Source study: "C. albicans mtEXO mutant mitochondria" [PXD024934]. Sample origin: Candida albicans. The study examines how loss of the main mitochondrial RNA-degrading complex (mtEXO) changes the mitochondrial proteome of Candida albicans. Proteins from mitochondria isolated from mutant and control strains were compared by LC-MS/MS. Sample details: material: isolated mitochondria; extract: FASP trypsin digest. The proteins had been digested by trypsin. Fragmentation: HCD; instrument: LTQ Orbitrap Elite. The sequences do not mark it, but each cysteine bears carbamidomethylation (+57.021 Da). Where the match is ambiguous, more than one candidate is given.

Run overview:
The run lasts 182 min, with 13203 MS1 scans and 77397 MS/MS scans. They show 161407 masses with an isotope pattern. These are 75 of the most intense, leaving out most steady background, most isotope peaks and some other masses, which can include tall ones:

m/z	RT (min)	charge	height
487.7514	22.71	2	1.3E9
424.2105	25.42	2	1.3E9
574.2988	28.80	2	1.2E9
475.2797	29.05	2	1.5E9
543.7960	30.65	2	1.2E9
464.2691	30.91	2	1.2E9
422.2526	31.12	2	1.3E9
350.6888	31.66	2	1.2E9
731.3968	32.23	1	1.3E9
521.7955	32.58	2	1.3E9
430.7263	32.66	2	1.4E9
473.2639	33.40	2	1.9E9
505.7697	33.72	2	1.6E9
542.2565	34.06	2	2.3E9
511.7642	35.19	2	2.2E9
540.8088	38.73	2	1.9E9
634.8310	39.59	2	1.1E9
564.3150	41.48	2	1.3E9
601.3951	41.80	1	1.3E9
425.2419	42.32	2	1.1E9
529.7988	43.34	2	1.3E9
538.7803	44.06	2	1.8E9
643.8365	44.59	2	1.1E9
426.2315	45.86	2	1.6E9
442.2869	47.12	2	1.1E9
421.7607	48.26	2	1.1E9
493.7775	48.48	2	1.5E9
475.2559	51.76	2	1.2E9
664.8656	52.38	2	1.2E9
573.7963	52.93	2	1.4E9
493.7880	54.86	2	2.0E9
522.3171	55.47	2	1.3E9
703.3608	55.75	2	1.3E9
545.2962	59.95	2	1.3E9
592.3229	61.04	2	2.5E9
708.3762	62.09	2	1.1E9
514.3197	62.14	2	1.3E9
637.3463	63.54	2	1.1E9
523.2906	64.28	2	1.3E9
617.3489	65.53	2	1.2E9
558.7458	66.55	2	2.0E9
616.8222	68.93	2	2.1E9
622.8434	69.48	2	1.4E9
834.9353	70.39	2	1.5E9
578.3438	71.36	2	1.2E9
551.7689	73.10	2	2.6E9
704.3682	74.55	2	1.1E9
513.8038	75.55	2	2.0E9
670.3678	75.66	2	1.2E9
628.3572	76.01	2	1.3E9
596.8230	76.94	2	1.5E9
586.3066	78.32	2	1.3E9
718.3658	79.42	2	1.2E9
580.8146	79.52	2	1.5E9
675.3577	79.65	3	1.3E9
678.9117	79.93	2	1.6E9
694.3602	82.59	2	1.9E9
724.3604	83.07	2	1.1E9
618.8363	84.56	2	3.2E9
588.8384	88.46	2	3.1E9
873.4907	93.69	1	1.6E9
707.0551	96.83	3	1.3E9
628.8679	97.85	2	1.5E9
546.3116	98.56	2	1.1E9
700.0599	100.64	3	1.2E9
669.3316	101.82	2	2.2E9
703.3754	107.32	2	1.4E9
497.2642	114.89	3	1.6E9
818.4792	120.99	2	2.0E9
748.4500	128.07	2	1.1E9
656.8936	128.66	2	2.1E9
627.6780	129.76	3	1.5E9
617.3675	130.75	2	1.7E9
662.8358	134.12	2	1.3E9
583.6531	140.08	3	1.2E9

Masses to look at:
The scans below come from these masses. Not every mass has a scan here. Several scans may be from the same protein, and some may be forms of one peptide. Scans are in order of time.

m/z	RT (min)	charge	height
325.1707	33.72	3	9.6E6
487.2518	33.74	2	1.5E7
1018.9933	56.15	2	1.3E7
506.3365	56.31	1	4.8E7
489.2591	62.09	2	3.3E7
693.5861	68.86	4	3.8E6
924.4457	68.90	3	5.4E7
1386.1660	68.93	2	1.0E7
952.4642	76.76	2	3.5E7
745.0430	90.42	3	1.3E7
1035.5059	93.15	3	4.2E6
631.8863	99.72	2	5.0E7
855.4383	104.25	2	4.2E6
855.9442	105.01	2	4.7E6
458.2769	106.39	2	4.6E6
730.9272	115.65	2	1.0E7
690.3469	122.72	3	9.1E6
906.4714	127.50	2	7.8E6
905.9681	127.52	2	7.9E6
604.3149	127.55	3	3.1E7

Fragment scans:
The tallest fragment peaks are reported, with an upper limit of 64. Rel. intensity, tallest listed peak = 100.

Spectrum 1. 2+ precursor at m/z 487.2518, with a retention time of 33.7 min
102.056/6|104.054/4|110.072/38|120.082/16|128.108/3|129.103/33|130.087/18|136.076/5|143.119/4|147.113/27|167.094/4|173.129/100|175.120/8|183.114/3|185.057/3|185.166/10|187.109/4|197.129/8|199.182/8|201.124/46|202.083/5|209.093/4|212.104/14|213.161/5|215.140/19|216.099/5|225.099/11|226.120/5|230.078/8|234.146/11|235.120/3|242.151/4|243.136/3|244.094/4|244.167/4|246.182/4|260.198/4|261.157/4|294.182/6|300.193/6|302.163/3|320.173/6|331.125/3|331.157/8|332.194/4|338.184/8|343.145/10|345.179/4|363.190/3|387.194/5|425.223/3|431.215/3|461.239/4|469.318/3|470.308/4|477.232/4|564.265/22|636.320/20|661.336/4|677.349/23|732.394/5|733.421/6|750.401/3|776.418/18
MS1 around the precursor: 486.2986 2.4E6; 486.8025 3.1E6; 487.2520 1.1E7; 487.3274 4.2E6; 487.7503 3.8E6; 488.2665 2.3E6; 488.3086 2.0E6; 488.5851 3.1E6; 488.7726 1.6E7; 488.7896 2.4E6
Explained peaks: y1 147.113, y2 294.182, y3 425.223, y5 636.320, y6^2 387.194, b2 201.124, b3 338.184, y1-H2O 129.103, y1-NH3 130.087, b2-H2O 183.114, b3-H2O 320.173, a2 173.129, internal PN 212.104, internal SH 225.099, internal HP 235.120, internal PNM 343.145, Imm-M 104.054, Imm-H 110.072, Imm-F 120.082
Assignment: ISHPNMFK
Estimated probability: 99%
Protein: Mitochondrial thiamine pyrophosphate carrier 1 (MTM1, A0A1D8PDJ9)

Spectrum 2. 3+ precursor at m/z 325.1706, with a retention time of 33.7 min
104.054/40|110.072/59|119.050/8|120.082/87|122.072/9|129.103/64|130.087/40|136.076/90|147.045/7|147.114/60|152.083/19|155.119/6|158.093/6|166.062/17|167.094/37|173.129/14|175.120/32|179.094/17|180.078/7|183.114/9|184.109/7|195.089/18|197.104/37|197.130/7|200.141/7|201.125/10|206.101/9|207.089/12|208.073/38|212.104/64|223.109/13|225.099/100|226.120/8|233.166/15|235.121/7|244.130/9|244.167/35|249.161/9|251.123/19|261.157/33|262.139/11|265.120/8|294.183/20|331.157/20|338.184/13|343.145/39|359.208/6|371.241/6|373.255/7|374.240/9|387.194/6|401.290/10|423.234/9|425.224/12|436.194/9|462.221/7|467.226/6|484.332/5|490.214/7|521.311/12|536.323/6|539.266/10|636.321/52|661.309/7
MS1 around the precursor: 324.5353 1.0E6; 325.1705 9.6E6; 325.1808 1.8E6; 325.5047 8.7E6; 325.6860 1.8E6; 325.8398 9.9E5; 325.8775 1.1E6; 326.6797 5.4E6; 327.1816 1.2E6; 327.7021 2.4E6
The same neutral mass as scan 1, at another charge and at about the same time. Recurring here: that scan's b2, b3, y1, y2, y3, y5 and y6^2.
Explained peaks: y1 147.114, y2 294.183, y3 425.224, y4 539.266, y5 636.321, y6^2 387.194, b2 201.125, b3 338.184, y1-H2O 129.103, y1-NH3 130.087, b2-H2O 183.114, a2 173.129, internal PNM 343.145, internal SHPN 436.194, internal PNMF 490.214, Imm-M 104.054, Imm-H 110.072, Imm-F 120.082
Assignment: ISHPNMFK
Estimated probability: 99%
Protein: Mitochondrial thiamine pyrophosphate carrier 1 (MTM1, A0A1D8PDJ9)

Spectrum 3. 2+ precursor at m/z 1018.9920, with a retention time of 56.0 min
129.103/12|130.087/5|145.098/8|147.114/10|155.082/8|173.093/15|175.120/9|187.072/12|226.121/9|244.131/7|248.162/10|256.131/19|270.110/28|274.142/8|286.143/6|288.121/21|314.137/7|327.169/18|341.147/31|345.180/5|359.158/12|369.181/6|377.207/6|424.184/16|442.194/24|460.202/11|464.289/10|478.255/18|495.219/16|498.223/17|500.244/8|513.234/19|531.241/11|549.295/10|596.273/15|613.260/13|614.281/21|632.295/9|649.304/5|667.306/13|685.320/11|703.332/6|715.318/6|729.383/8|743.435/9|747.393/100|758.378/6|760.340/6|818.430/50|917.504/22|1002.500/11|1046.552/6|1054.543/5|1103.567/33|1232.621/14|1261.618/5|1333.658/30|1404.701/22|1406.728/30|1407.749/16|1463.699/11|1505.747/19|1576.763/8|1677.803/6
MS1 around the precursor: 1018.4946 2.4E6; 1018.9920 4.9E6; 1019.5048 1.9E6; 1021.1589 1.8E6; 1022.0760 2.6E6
Explained peaks: y1 147.114, y2 248.162, y3 377.207, y4 478.255, y5 549.295, y7 747.393, y8 818.430, y9 917.504, y10 1046.552, y11 1103.567, y12 1232.621, y13 1333.658, y14 1404.701, y15 1505.747, y16 1576.763, y17 1677.803, b2 187.072, b3 288.121, b4 359.158, b5 460.202, b6 531.241, b7 632.295, b8 703.332, y1-H2O 129.103, y1-NH3 130.087, y7-H2O 729.383, b3-H2O 270.110, b4-H2O 341.147, b5-H2O 442.194, b6-H2O 513.234, b7-H2O 614.281, b8-H2O 685.320, internal AT-CO 145.098, internal AT-H2O 155.082, internal AT 173.093, internal ATA-H2O 226.121, internal ATA 244.131, internal TAT-H2O 256.131, internal TAT 274.142, internal GEV 286.143, internal ATAT 345.180
Assignment: DATATATATEGEVAPTATETK with an M+1 precursor
Estimated probability: 99%
Protein: Uncharacterized protein (FOB64_001946, A0A8H6C2Q4)

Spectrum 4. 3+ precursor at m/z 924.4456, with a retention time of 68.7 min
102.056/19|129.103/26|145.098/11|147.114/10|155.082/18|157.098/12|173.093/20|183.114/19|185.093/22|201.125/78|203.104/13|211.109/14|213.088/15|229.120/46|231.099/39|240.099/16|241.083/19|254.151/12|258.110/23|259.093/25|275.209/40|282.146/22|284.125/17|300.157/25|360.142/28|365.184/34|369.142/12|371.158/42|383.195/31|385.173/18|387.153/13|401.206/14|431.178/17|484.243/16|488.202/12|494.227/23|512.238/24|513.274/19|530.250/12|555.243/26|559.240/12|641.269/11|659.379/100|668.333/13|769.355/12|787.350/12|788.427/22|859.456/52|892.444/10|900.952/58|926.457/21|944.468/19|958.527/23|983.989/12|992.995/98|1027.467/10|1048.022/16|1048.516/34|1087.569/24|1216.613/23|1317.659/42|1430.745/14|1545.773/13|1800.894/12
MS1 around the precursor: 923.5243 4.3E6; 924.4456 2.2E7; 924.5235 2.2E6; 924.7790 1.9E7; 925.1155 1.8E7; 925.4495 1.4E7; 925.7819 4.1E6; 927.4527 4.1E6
Explained peaks: y1 147.114, y2 275.209, y6 659.379, y7 788.427, y8 859.456, y9 958.527, y10 1087.569, y11 1216.613, y12 1317.659, y13 1430.745, y14 1545.773, y17 1800.894, y17^2 900.952, y18^2 944.468, y19^2 992.995, b2 229.120, b3 300.157, b4 401.206, b5 530.250, b7 787.350, y1-H2O 129.103, y17-NH3^2 892.444, y19-H2O^2 983.989, y20-H2O^2 1048.022, y20-NH3^2 1048.516, b2-H2O 211.109, b3-H2O 282.146, b4-H2O 383.195, b5-H2O 512.238, a1 102.056, a2 201.125, internal AT-CO 145.098, internal AT-H2O 155.082, internal PS-CO 157.098, internal AT 173.093, internal PS 185.093, internal TE-CO 203.104, internal TE-H2O 213.088, internal TE 231.099, internal EQ-H2O 240.099, internal EE-H2O 241.083, internal EQ 258.110, internal EE 259.093, internal TEE 360.142, internal EEQ-H2O 369.142, internal PSAD 371.158, internal PTAD 385.173, internal EEQ 387.153, internal ATEE 431.178, internal PSADI 484.243, internal TEEQ 488.202, internal PTADK 513.274, internal PSPSAD 555.243
Assignment: EVATEEQPSPSADITEEVAEPTADKK
Estimated probability: 99%
Protein: Uncharacterized protein (FOB64_001946, A0A8H6C2Q4)

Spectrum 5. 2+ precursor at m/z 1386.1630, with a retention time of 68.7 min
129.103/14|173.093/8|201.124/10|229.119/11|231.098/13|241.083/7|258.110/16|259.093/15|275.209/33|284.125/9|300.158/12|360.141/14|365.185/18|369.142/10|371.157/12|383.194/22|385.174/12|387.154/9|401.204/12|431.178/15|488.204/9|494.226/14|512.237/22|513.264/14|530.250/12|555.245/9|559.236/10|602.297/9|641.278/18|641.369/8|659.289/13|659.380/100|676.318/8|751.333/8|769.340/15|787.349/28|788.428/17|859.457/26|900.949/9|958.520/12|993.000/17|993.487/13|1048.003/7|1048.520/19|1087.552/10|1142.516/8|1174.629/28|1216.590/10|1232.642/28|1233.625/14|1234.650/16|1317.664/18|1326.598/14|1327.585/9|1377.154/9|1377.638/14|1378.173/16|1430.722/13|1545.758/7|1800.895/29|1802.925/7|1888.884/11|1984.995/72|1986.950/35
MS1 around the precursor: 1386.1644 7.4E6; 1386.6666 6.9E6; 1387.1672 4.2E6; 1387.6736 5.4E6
The same neutral mass as scan 4, at another charge and at about the same time. Recurring here: that scan's y10, y11, y12, y13, y14, y17, y17^2 and y19^2.
Explained peaks: y2 275.209, y6 659.380, y7 788.428, y8 859.457, y9 958.520, y10 1087.552, y11 1216.590, y12 1317.664, y13 1430.722, y14 1545.758, y17 1800.895, y17^2 900.949, y19 1984.995, y19^2 993.000, b2 229.119, b3 300.158, b4 401.204, b5 530.250, b6 659.289, b7 787.349, y1-H2O 129.103, y6-H2O 641.369, y20-H2O^2 1048.003, y20-NH3^2 1048.520, b4-H2O 383.194, b5-H2O 512.237, b6-H2O 641.278, b7-H2O 769.340, a2 201.124, precursor-H2O^2 1377.154, precursor-NH3^2 1377.638, internal AT 173.093, internal TE 231.098, internal EE-H2O 241.083, internal EQ 258.110, internal EE 259.093, internal TEE 360.141, internal EEQ-H2O 369.142, internal PSAD 371.157, internal PTAD 385.174, internal EEQ 387.154, internal ATEE 431.178, internal TEEQ 488.204, internal PSPSAD 555.245
Assignment: EVATEEQPSPSADITEEVAEPTADKK
Estimated probability: 99%
Protein: Uncharacterized protein (FOB64_001946, A0A8H6C2Q4)

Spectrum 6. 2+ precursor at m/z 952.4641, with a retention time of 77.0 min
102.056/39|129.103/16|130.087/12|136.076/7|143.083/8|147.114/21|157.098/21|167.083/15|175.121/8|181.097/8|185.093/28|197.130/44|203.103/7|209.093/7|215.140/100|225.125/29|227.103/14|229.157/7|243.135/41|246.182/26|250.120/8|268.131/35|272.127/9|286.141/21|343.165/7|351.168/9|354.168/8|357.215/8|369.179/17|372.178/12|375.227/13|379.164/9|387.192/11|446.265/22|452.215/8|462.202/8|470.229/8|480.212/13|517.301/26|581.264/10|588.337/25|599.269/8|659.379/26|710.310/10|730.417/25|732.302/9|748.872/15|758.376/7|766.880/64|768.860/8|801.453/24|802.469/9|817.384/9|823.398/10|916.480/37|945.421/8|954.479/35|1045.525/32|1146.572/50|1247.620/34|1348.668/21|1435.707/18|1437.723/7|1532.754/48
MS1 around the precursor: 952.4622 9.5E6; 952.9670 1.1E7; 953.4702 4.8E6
Explained peaks: y1 147.114, y2 246.182, y3 375.227, y4 446.265, y5 517.301, y6 588.337, y7 659.379, y8 730.417, y9 801.453, y10 916.480, y11 1045.525, y12 1146.572, y13 1247.620, y14 1348.668, y15 1435.707, y16 1532.754, y16^2 766.880, b2 243.135, b3 372.178, y1-H2O 129.103, y1-NH3 130.087, y2-NH3 229.157, y3-H2O 357.215, b2-H2O 225.125, b3-H2O 354.168, a1 102.056, a2 215.140, internal AA 143.083, internal PS-CO 157.098, internal PS-H2O 167.083, internal PS 185.093, internal TT 203.103, internal EP-H2O 209.093, internal EP 227.103, internal PST-H2O 268.131, internal AAE 272.127, internal PST 286.141, internal AAAE 343.165, internal PSTT 387.192
Assignment: EIEPSTTTEDAAAAAAEVK
Estimated probability: 99%
Protein: Uncharacterized protein (FOB64_001946, A0A8H6C2Q4)

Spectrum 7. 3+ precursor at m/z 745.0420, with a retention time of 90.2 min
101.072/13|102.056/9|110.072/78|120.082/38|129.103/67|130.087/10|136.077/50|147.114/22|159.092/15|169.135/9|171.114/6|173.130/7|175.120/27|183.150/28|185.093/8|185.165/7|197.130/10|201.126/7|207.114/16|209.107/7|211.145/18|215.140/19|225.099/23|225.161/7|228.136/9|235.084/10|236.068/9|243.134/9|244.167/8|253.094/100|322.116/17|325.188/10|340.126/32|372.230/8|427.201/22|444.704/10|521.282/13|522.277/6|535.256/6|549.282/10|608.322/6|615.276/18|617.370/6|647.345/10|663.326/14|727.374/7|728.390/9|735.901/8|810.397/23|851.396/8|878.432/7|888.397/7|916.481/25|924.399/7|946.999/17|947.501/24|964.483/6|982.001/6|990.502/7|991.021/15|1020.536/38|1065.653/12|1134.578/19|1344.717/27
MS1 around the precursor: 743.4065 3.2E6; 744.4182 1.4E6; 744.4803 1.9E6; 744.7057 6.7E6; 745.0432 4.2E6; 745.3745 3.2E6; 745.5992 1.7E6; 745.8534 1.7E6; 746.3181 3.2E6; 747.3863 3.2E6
Explained peaks: y1 175.120, y6 663.326, y7 810.397, y9 1020.536, y10 1134.578, y12 1344.717, y17^2 946.999, b2 253.094, b3 340.126, b8 888.397, b8^2 444.704, y18-NH3^2 982.001, b2-H2O 235.084, b3-H2O 322.116, a2 225.099, internal IS-CO 173.130, internal PI-CO 183.150, internal SP 185.093, internal IS 201.126, internal PI 211.145, internal LN 228.136, internal PLN 325.188, internal PISNH 549.282, Imm-H 110.072, Imm-F 120.082, y17^2 isotope 947.501
Assignment: DHSPISNHPLNPLFCGSLAR with an M+1 precursor
Estimated probability: 90%
Protein: Mitochondrial thiamine pyrophosphate carrier 1 (MTM1, A0A1D8PDJ9)

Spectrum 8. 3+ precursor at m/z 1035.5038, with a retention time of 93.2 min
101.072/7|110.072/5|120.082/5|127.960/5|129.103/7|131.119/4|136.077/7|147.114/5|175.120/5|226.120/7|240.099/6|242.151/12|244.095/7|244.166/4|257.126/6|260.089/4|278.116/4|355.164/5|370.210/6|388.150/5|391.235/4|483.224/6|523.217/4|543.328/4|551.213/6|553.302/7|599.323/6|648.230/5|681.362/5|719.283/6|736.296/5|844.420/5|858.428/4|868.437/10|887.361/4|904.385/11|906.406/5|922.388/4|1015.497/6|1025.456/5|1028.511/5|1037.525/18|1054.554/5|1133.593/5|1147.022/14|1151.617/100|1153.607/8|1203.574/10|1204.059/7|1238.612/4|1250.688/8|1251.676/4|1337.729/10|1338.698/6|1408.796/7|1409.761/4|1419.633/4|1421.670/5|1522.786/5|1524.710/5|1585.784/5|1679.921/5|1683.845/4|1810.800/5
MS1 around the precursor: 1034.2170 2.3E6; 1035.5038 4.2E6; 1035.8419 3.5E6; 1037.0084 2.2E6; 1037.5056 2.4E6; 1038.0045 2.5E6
Explained peaks: y1 147.114, y2 244.166, y3 391.235, y7 868.437, y8 1015.497, y14 1810.800, y18^2 1147.022, y19^2 1203.574, b2 242.151, b3 370.210, y1-H2O 129.103, y16-H2O^2 1025.456, b6-NH3 681.362, b23-H2O^2 1421.670, internal PQE 355.164, internal PQEQ 483.224, Imm-Q 101.072, Imm-H 110.072, Imm-F 120.082
Assignment: IQQQSILPQEQPCCQLHFPEHNFPK with an M+1 precursor
Estimated probability: 65%
Next best: IQQQ(+0.98)SILPQEQPCCQLHFPEHNFPK - 20%
The extra dalton could be deamidation or an isotope peak.
Protein: Mitochondrial thiamine pyrophosphate carrier 1 (MTM1, A0A1D8PDJ9)

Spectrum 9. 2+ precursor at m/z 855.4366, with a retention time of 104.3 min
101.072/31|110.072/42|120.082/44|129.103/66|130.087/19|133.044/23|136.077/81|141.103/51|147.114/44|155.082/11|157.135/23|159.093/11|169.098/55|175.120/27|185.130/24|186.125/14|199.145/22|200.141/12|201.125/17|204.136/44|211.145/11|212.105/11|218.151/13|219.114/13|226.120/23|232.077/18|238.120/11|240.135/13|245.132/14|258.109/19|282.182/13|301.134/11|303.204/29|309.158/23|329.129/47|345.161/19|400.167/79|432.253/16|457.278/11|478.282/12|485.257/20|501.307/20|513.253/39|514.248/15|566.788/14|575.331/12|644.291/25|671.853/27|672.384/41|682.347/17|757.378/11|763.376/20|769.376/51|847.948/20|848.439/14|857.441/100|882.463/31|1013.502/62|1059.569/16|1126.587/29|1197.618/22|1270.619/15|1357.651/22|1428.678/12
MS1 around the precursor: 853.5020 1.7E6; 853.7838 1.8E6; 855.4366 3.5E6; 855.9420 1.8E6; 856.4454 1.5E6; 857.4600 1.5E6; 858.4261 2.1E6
Explained peaks: y1 147.114, y2 204.136, y3 303.204, y4 432.253, y6 682.347, y7 769.376, y8 882.463, y9 1013.502, y10 1126.587, y11 1197.618, y12 1357.651, y13 1428.678, y14^2 763.376, b2 185.130, b3 282.182, b5 513.253, y1-H2O 129.103, y1-NH3 130.087, y2-H2O 186.125, a2 157.135, a5 485.257, internal APA 240.135, internal PAC 329.129, internal CAI 345.161, internal APAC 400.167, internal PACAIM 644.291, Imm-C(cam) 133.044, Imm-Y 136.077
Assignment: IAPACAIMISSYEVGK
Estimated probability: 99%
Protein: Mitochondrial thiamine pyrophosphate carrier 1 (MTM1, A0A1D8PDJ9)

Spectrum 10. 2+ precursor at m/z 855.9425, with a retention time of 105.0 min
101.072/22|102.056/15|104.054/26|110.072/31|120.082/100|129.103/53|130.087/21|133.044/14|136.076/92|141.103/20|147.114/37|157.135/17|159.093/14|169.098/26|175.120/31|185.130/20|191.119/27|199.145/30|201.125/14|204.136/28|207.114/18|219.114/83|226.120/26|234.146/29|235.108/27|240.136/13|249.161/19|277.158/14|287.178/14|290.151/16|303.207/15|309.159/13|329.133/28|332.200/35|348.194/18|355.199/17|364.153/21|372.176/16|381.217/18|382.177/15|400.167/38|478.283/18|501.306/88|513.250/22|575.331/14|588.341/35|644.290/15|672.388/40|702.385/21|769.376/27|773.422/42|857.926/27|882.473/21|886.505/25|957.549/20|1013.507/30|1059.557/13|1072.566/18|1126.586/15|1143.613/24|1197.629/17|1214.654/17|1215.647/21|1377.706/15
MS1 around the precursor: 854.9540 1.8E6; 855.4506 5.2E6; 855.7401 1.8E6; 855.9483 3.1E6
Explained peaks: y1 147.114, y2 204.136, y3 303.207, y7 769.376, y8 882.473, y9 1013.507, y10 1126.586, y11 1197.629, b2 185.130, b5 513.250, y1-H2O 129.103, y1-NH3 130.087, a2 157.135, internal APA 240.136, internal APAC 400.167, internal PACAIM 644.290, Imm-E 102.056, Imm-M 104.054, Imm-C(cam) 133.044, Imm-Y 136.076
Assignment: IAPACAIMISSYEVGK with an M+1 precursor
Estimated probability: 99%
Protein: Mitochondrial thiamine pyrophosphate carrier 1 (MTM1, A0A1D8PDJ9)

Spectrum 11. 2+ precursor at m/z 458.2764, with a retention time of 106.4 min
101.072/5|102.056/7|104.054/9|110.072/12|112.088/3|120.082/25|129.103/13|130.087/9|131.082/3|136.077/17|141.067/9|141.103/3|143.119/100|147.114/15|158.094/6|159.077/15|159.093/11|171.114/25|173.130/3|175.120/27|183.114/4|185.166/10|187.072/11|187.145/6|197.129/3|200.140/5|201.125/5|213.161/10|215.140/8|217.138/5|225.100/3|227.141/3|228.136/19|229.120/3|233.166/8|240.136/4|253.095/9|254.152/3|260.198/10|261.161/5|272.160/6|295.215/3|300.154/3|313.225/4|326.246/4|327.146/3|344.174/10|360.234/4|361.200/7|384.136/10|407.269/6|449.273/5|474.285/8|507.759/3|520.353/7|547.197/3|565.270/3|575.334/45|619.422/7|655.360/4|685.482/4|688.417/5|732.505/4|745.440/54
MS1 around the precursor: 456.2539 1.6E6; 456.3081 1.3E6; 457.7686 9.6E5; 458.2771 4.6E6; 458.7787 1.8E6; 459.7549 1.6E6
Explained peaks: y1 175.120, y2 361.200, y3 474.285, y4 575.334, y5 688.417, y6 745.440, b2 171.114, b3 228.136, y1-NH3 158.094, y2-NH3 344.174, a2 143.119, a3 200.140, precursor-H2O^2 449.273, internal IT-CO 187.145, internal IT-H2O 197.129, internal IT 215.140, internal GIT-H2O 254.152, internal GIT 272.160, Imm-R-NH3 112.088, Imm-W 159.093
Assignment: GLGITLWR
Estimated probability: 99%
Protein: Mitochondrial thiamine pyrophosphate carrier 1 (MTM1, A0A1D8PDJ9)

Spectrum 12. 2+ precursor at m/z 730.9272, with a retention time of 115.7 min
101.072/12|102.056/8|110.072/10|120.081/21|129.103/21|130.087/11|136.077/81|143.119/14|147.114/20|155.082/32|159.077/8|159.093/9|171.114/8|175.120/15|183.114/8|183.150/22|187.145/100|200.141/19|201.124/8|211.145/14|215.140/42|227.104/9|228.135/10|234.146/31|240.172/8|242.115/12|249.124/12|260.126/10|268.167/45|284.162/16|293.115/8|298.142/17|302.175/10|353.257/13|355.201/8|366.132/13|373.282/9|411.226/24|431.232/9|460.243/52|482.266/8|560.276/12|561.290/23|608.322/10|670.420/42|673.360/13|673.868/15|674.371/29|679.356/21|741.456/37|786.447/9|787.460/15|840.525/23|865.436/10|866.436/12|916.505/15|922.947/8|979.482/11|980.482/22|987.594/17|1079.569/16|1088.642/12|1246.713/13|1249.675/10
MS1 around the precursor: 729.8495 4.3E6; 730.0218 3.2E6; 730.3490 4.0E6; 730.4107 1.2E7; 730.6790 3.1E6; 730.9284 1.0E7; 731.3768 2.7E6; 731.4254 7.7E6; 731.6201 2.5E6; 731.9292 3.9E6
Explained peaks: y1 147.114, y3 373.282, y6 670.420, y7 741.456, y8 840.525, y9 987.594, y10 1088.642, y12 1246.713, b2 215.140, b3 302.175, y1-H2O 129.103, y1-NH3 130.087, b3-H2O 284.162, b4-H2O 355.201, a2 187.145, internal SAT-H2O 242.115, internal SAT 260.126, internal PAE 298.142, internal PAEL 411.226, Imm-E 102.056, Imm-F 120.081
Assignment: TLSATFVAPAELIK
Estimated probability: 99%
Protein: Mitochondrial thiamine pyrophosphate carrier 1 (MTM1, A0A1D8PDJ9)
Likely also present: LPGLYEIITPESK/2 at m/z 730.41, with b2 211.145, y2 234.146, b3 268.167, y4 460.243, y5 561.290, b6 673.360, b7 786.447, y7 787.460, y8 916.505, y9 1079.569, y11 1249.675

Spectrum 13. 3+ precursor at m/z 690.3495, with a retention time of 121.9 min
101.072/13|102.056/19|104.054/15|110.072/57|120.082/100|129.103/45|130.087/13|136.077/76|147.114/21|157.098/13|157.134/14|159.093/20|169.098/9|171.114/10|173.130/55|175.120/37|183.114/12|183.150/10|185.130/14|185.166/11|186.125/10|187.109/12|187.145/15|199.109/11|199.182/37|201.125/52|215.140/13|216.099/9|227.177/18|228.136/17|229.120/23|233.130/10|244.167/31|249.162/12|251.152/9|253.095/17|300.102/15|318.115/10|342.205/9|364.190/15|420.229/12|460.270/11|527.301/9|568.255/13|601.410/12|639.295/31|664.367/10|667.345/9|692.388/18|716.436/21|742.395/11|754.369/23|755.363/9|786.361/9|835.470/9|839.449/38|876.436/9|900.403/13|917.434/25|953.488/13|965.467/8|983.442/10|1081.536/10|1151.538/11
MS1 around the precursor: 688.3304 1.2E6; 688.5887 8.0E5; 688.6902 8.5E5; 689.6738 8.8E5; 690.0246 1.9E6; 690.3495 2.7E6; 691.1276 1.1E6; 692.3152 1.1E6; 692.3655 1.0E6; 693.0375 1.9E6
Explained peaks: no ion series assigned
Assignment: no reliable match

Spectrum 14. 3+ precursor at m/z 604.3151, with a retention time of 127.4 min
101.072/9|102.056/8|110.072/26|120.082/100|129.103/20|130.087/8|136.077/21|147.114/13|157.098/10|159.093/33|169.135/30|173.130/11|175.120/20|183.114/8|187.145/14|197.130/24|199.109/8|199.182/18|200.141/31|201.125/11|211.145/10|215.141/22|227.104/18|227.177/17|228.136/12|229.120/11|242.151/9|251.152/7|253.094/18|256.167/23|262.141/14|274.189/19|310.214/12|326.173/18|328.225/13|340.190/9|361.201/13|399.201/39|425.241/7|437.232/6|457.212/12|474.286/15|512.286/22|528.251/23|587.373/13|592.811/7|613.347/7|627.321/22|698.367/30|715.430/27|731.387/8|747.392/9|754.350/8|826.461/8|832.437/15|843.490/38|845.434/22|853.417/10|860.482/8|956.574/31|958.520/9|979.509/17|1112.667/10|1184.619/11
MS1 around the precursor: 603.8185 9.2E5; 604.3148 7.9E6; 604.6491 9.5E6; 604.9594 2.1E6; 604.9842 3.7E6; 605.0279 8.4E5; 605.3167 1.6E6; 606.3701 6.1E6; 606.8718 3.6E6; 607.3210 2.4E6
Explained peaks: y1 147.114, y2 262.141, y3 399.201, y4 512.286, y5 698.367, y6 845.434, y7 958.520, y9 1184.619, y9^2 592.811, b2 197.130, b4 425.241, b6 627.321, b8 853.417, y1-H2O 129.103, y1-NH3 130.087, a2 169.135, internal PVE 326.173, internal PEL 340.190, internal WIH 437.232, internal PVEM 457.212, internal PVEMA 528.251, Imm-E 102.056, Imm-H 110.072, Imm-F 120.082, Imm-W 159.093
Assignment: VPVEMAPELFWIHDK
Estimated probability: 99%
Protein: Mitochondrial thiamine pyrophosphate carrier 1 (MTM1, A0A1D8PDJ9)

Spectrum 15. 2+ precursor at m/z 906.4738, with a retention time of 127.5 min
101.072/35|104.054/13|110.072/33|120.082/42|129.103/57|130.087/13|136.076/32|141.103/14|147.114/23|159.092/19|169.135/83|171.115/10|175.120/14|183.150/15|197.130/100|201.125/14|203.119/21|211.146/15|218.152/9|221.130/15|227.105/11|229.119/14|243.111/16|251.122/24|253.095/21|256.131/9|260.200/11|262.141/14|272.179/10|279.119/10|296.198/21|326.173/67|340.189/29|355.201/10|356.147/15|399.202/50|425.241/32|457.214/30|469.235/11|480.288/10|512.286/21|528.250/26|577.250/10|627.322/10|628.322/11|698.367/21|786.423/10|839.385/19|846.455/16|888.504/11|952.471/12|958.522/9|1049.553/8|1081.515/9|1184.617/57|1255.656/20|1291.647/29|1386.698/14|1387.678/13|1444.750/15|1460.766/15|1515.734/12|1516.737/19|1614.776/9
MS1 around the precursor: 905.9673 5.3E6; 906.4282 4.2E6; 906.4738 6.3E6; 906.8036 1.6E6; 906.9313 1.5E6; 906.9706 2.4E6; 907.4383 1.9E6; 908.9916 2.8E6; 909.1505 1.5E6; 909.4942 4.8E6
Explained peaks: y1 147.114, y2 262.141, y3 399.202, y4 512.286, y5 698.367, y7 958.522, y9 1184.617, y10 1255.656, y11 1386.698, y12 1515.734, b2 197.130, b3 296.198, b4 425.241, b6 627.322, y1-H2O 129.103, y1-NH3 130.087, a2 169.135, internal VE-CO 201.125, internal PE 227.105, internal VE 229.119, internal HD 253.095, internal PVE 326.173, internal PEL 340.189, internal PVEM 457.214, internal PVEMA 528.250, internal PELFWI 786.423, Imm-M 104.054, Imm-H 110.072, Imm-F 120.082, Imm-W 159.092, b6 isotope 628.322, y12 isotope 1516.737
Assignment: VPVEMAPELFWIHDK with an M+1 precursor
Estimated probability: 99%
Protein: Mitochondrial thiamine pyrophosphate carrier 1 (MTM1, A0A1D8PDJ9)

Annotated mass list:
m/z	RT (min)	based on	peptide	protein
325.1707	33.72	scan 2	ISHPNMFK	MTM1
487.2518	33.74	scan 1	ISHPNMFK	MTM1
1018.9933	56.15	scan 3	DATATATATEGEVAPTATETK with an M+1 precursor	Uncharacterized protein (A0A8H6C2Q4)
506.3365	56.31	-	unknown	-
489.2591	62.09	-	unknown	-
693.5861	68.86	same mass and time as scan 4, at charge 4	EVATEEQPSPSADITEEVAEPTADKK	Uncharacterized protein (A0A8H6C2Q4)
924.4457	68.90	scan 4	EVATEEQPSPSADITEEVAEPTADKK	Uncharacterized protein (A0A8H6C2Q4)
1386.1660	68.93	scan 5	EVATEEQPSPSADITEEVAEPTADKK	Uncharacterized protein (A0A8H6C2Q4)
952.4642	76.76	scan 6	EIEPSTTTEDAAAAAAEVK	Uncharacterized protein (A0A8H6C2Q4)
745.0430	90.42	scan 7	DHSPISNHPLNPLFCGSLAR with an M+1 precursor	MTM1
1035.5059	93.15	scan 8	IQQQSILPQEQPCCQLHFPEHNFPK with an M+1 precursor (uncertain)	MTM1
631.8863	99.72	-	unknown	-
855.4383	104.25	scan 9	IAPACAIMISSYEVGK	MTM1
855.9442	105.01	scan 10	IAPACAIMISSYEVGK with an M+1 precursor	MTM1
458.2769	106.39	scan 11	GLGITLWR	MTM1
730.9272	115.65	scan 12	TLSATFVAPAELIK	MTM1
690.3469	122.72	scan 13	unknown	-
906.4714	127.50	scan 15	VPVEMAPELFWIHDK with an M+1 precursor	MTM1
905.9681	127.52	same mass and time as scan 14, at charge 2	VPVEMAPELFWIHDK	MTM1
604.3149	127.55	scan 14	VPVEMAPELFWIHDK	MTM1

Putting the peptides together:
- Scans 1, 2, 7, 8, 9, 10, 11, 12, 14 and 15: 7 peptides of Mitochondrial thiamine pyrophosphate carrier 1 (MTM1, A0A1D8PDJ9). These scans cover residues 36-60, 63-77, 134-167, 206-213, 292-299 and 324-339 of its 349 residues.
- Scans 3, 4, 5 and 6: 3 peptides of Uncharacterized protein (FOB64_001946, A0A8H6C2Q4). These scans cover residues 34-52, 62-82 and 106-131 of its 190 residues.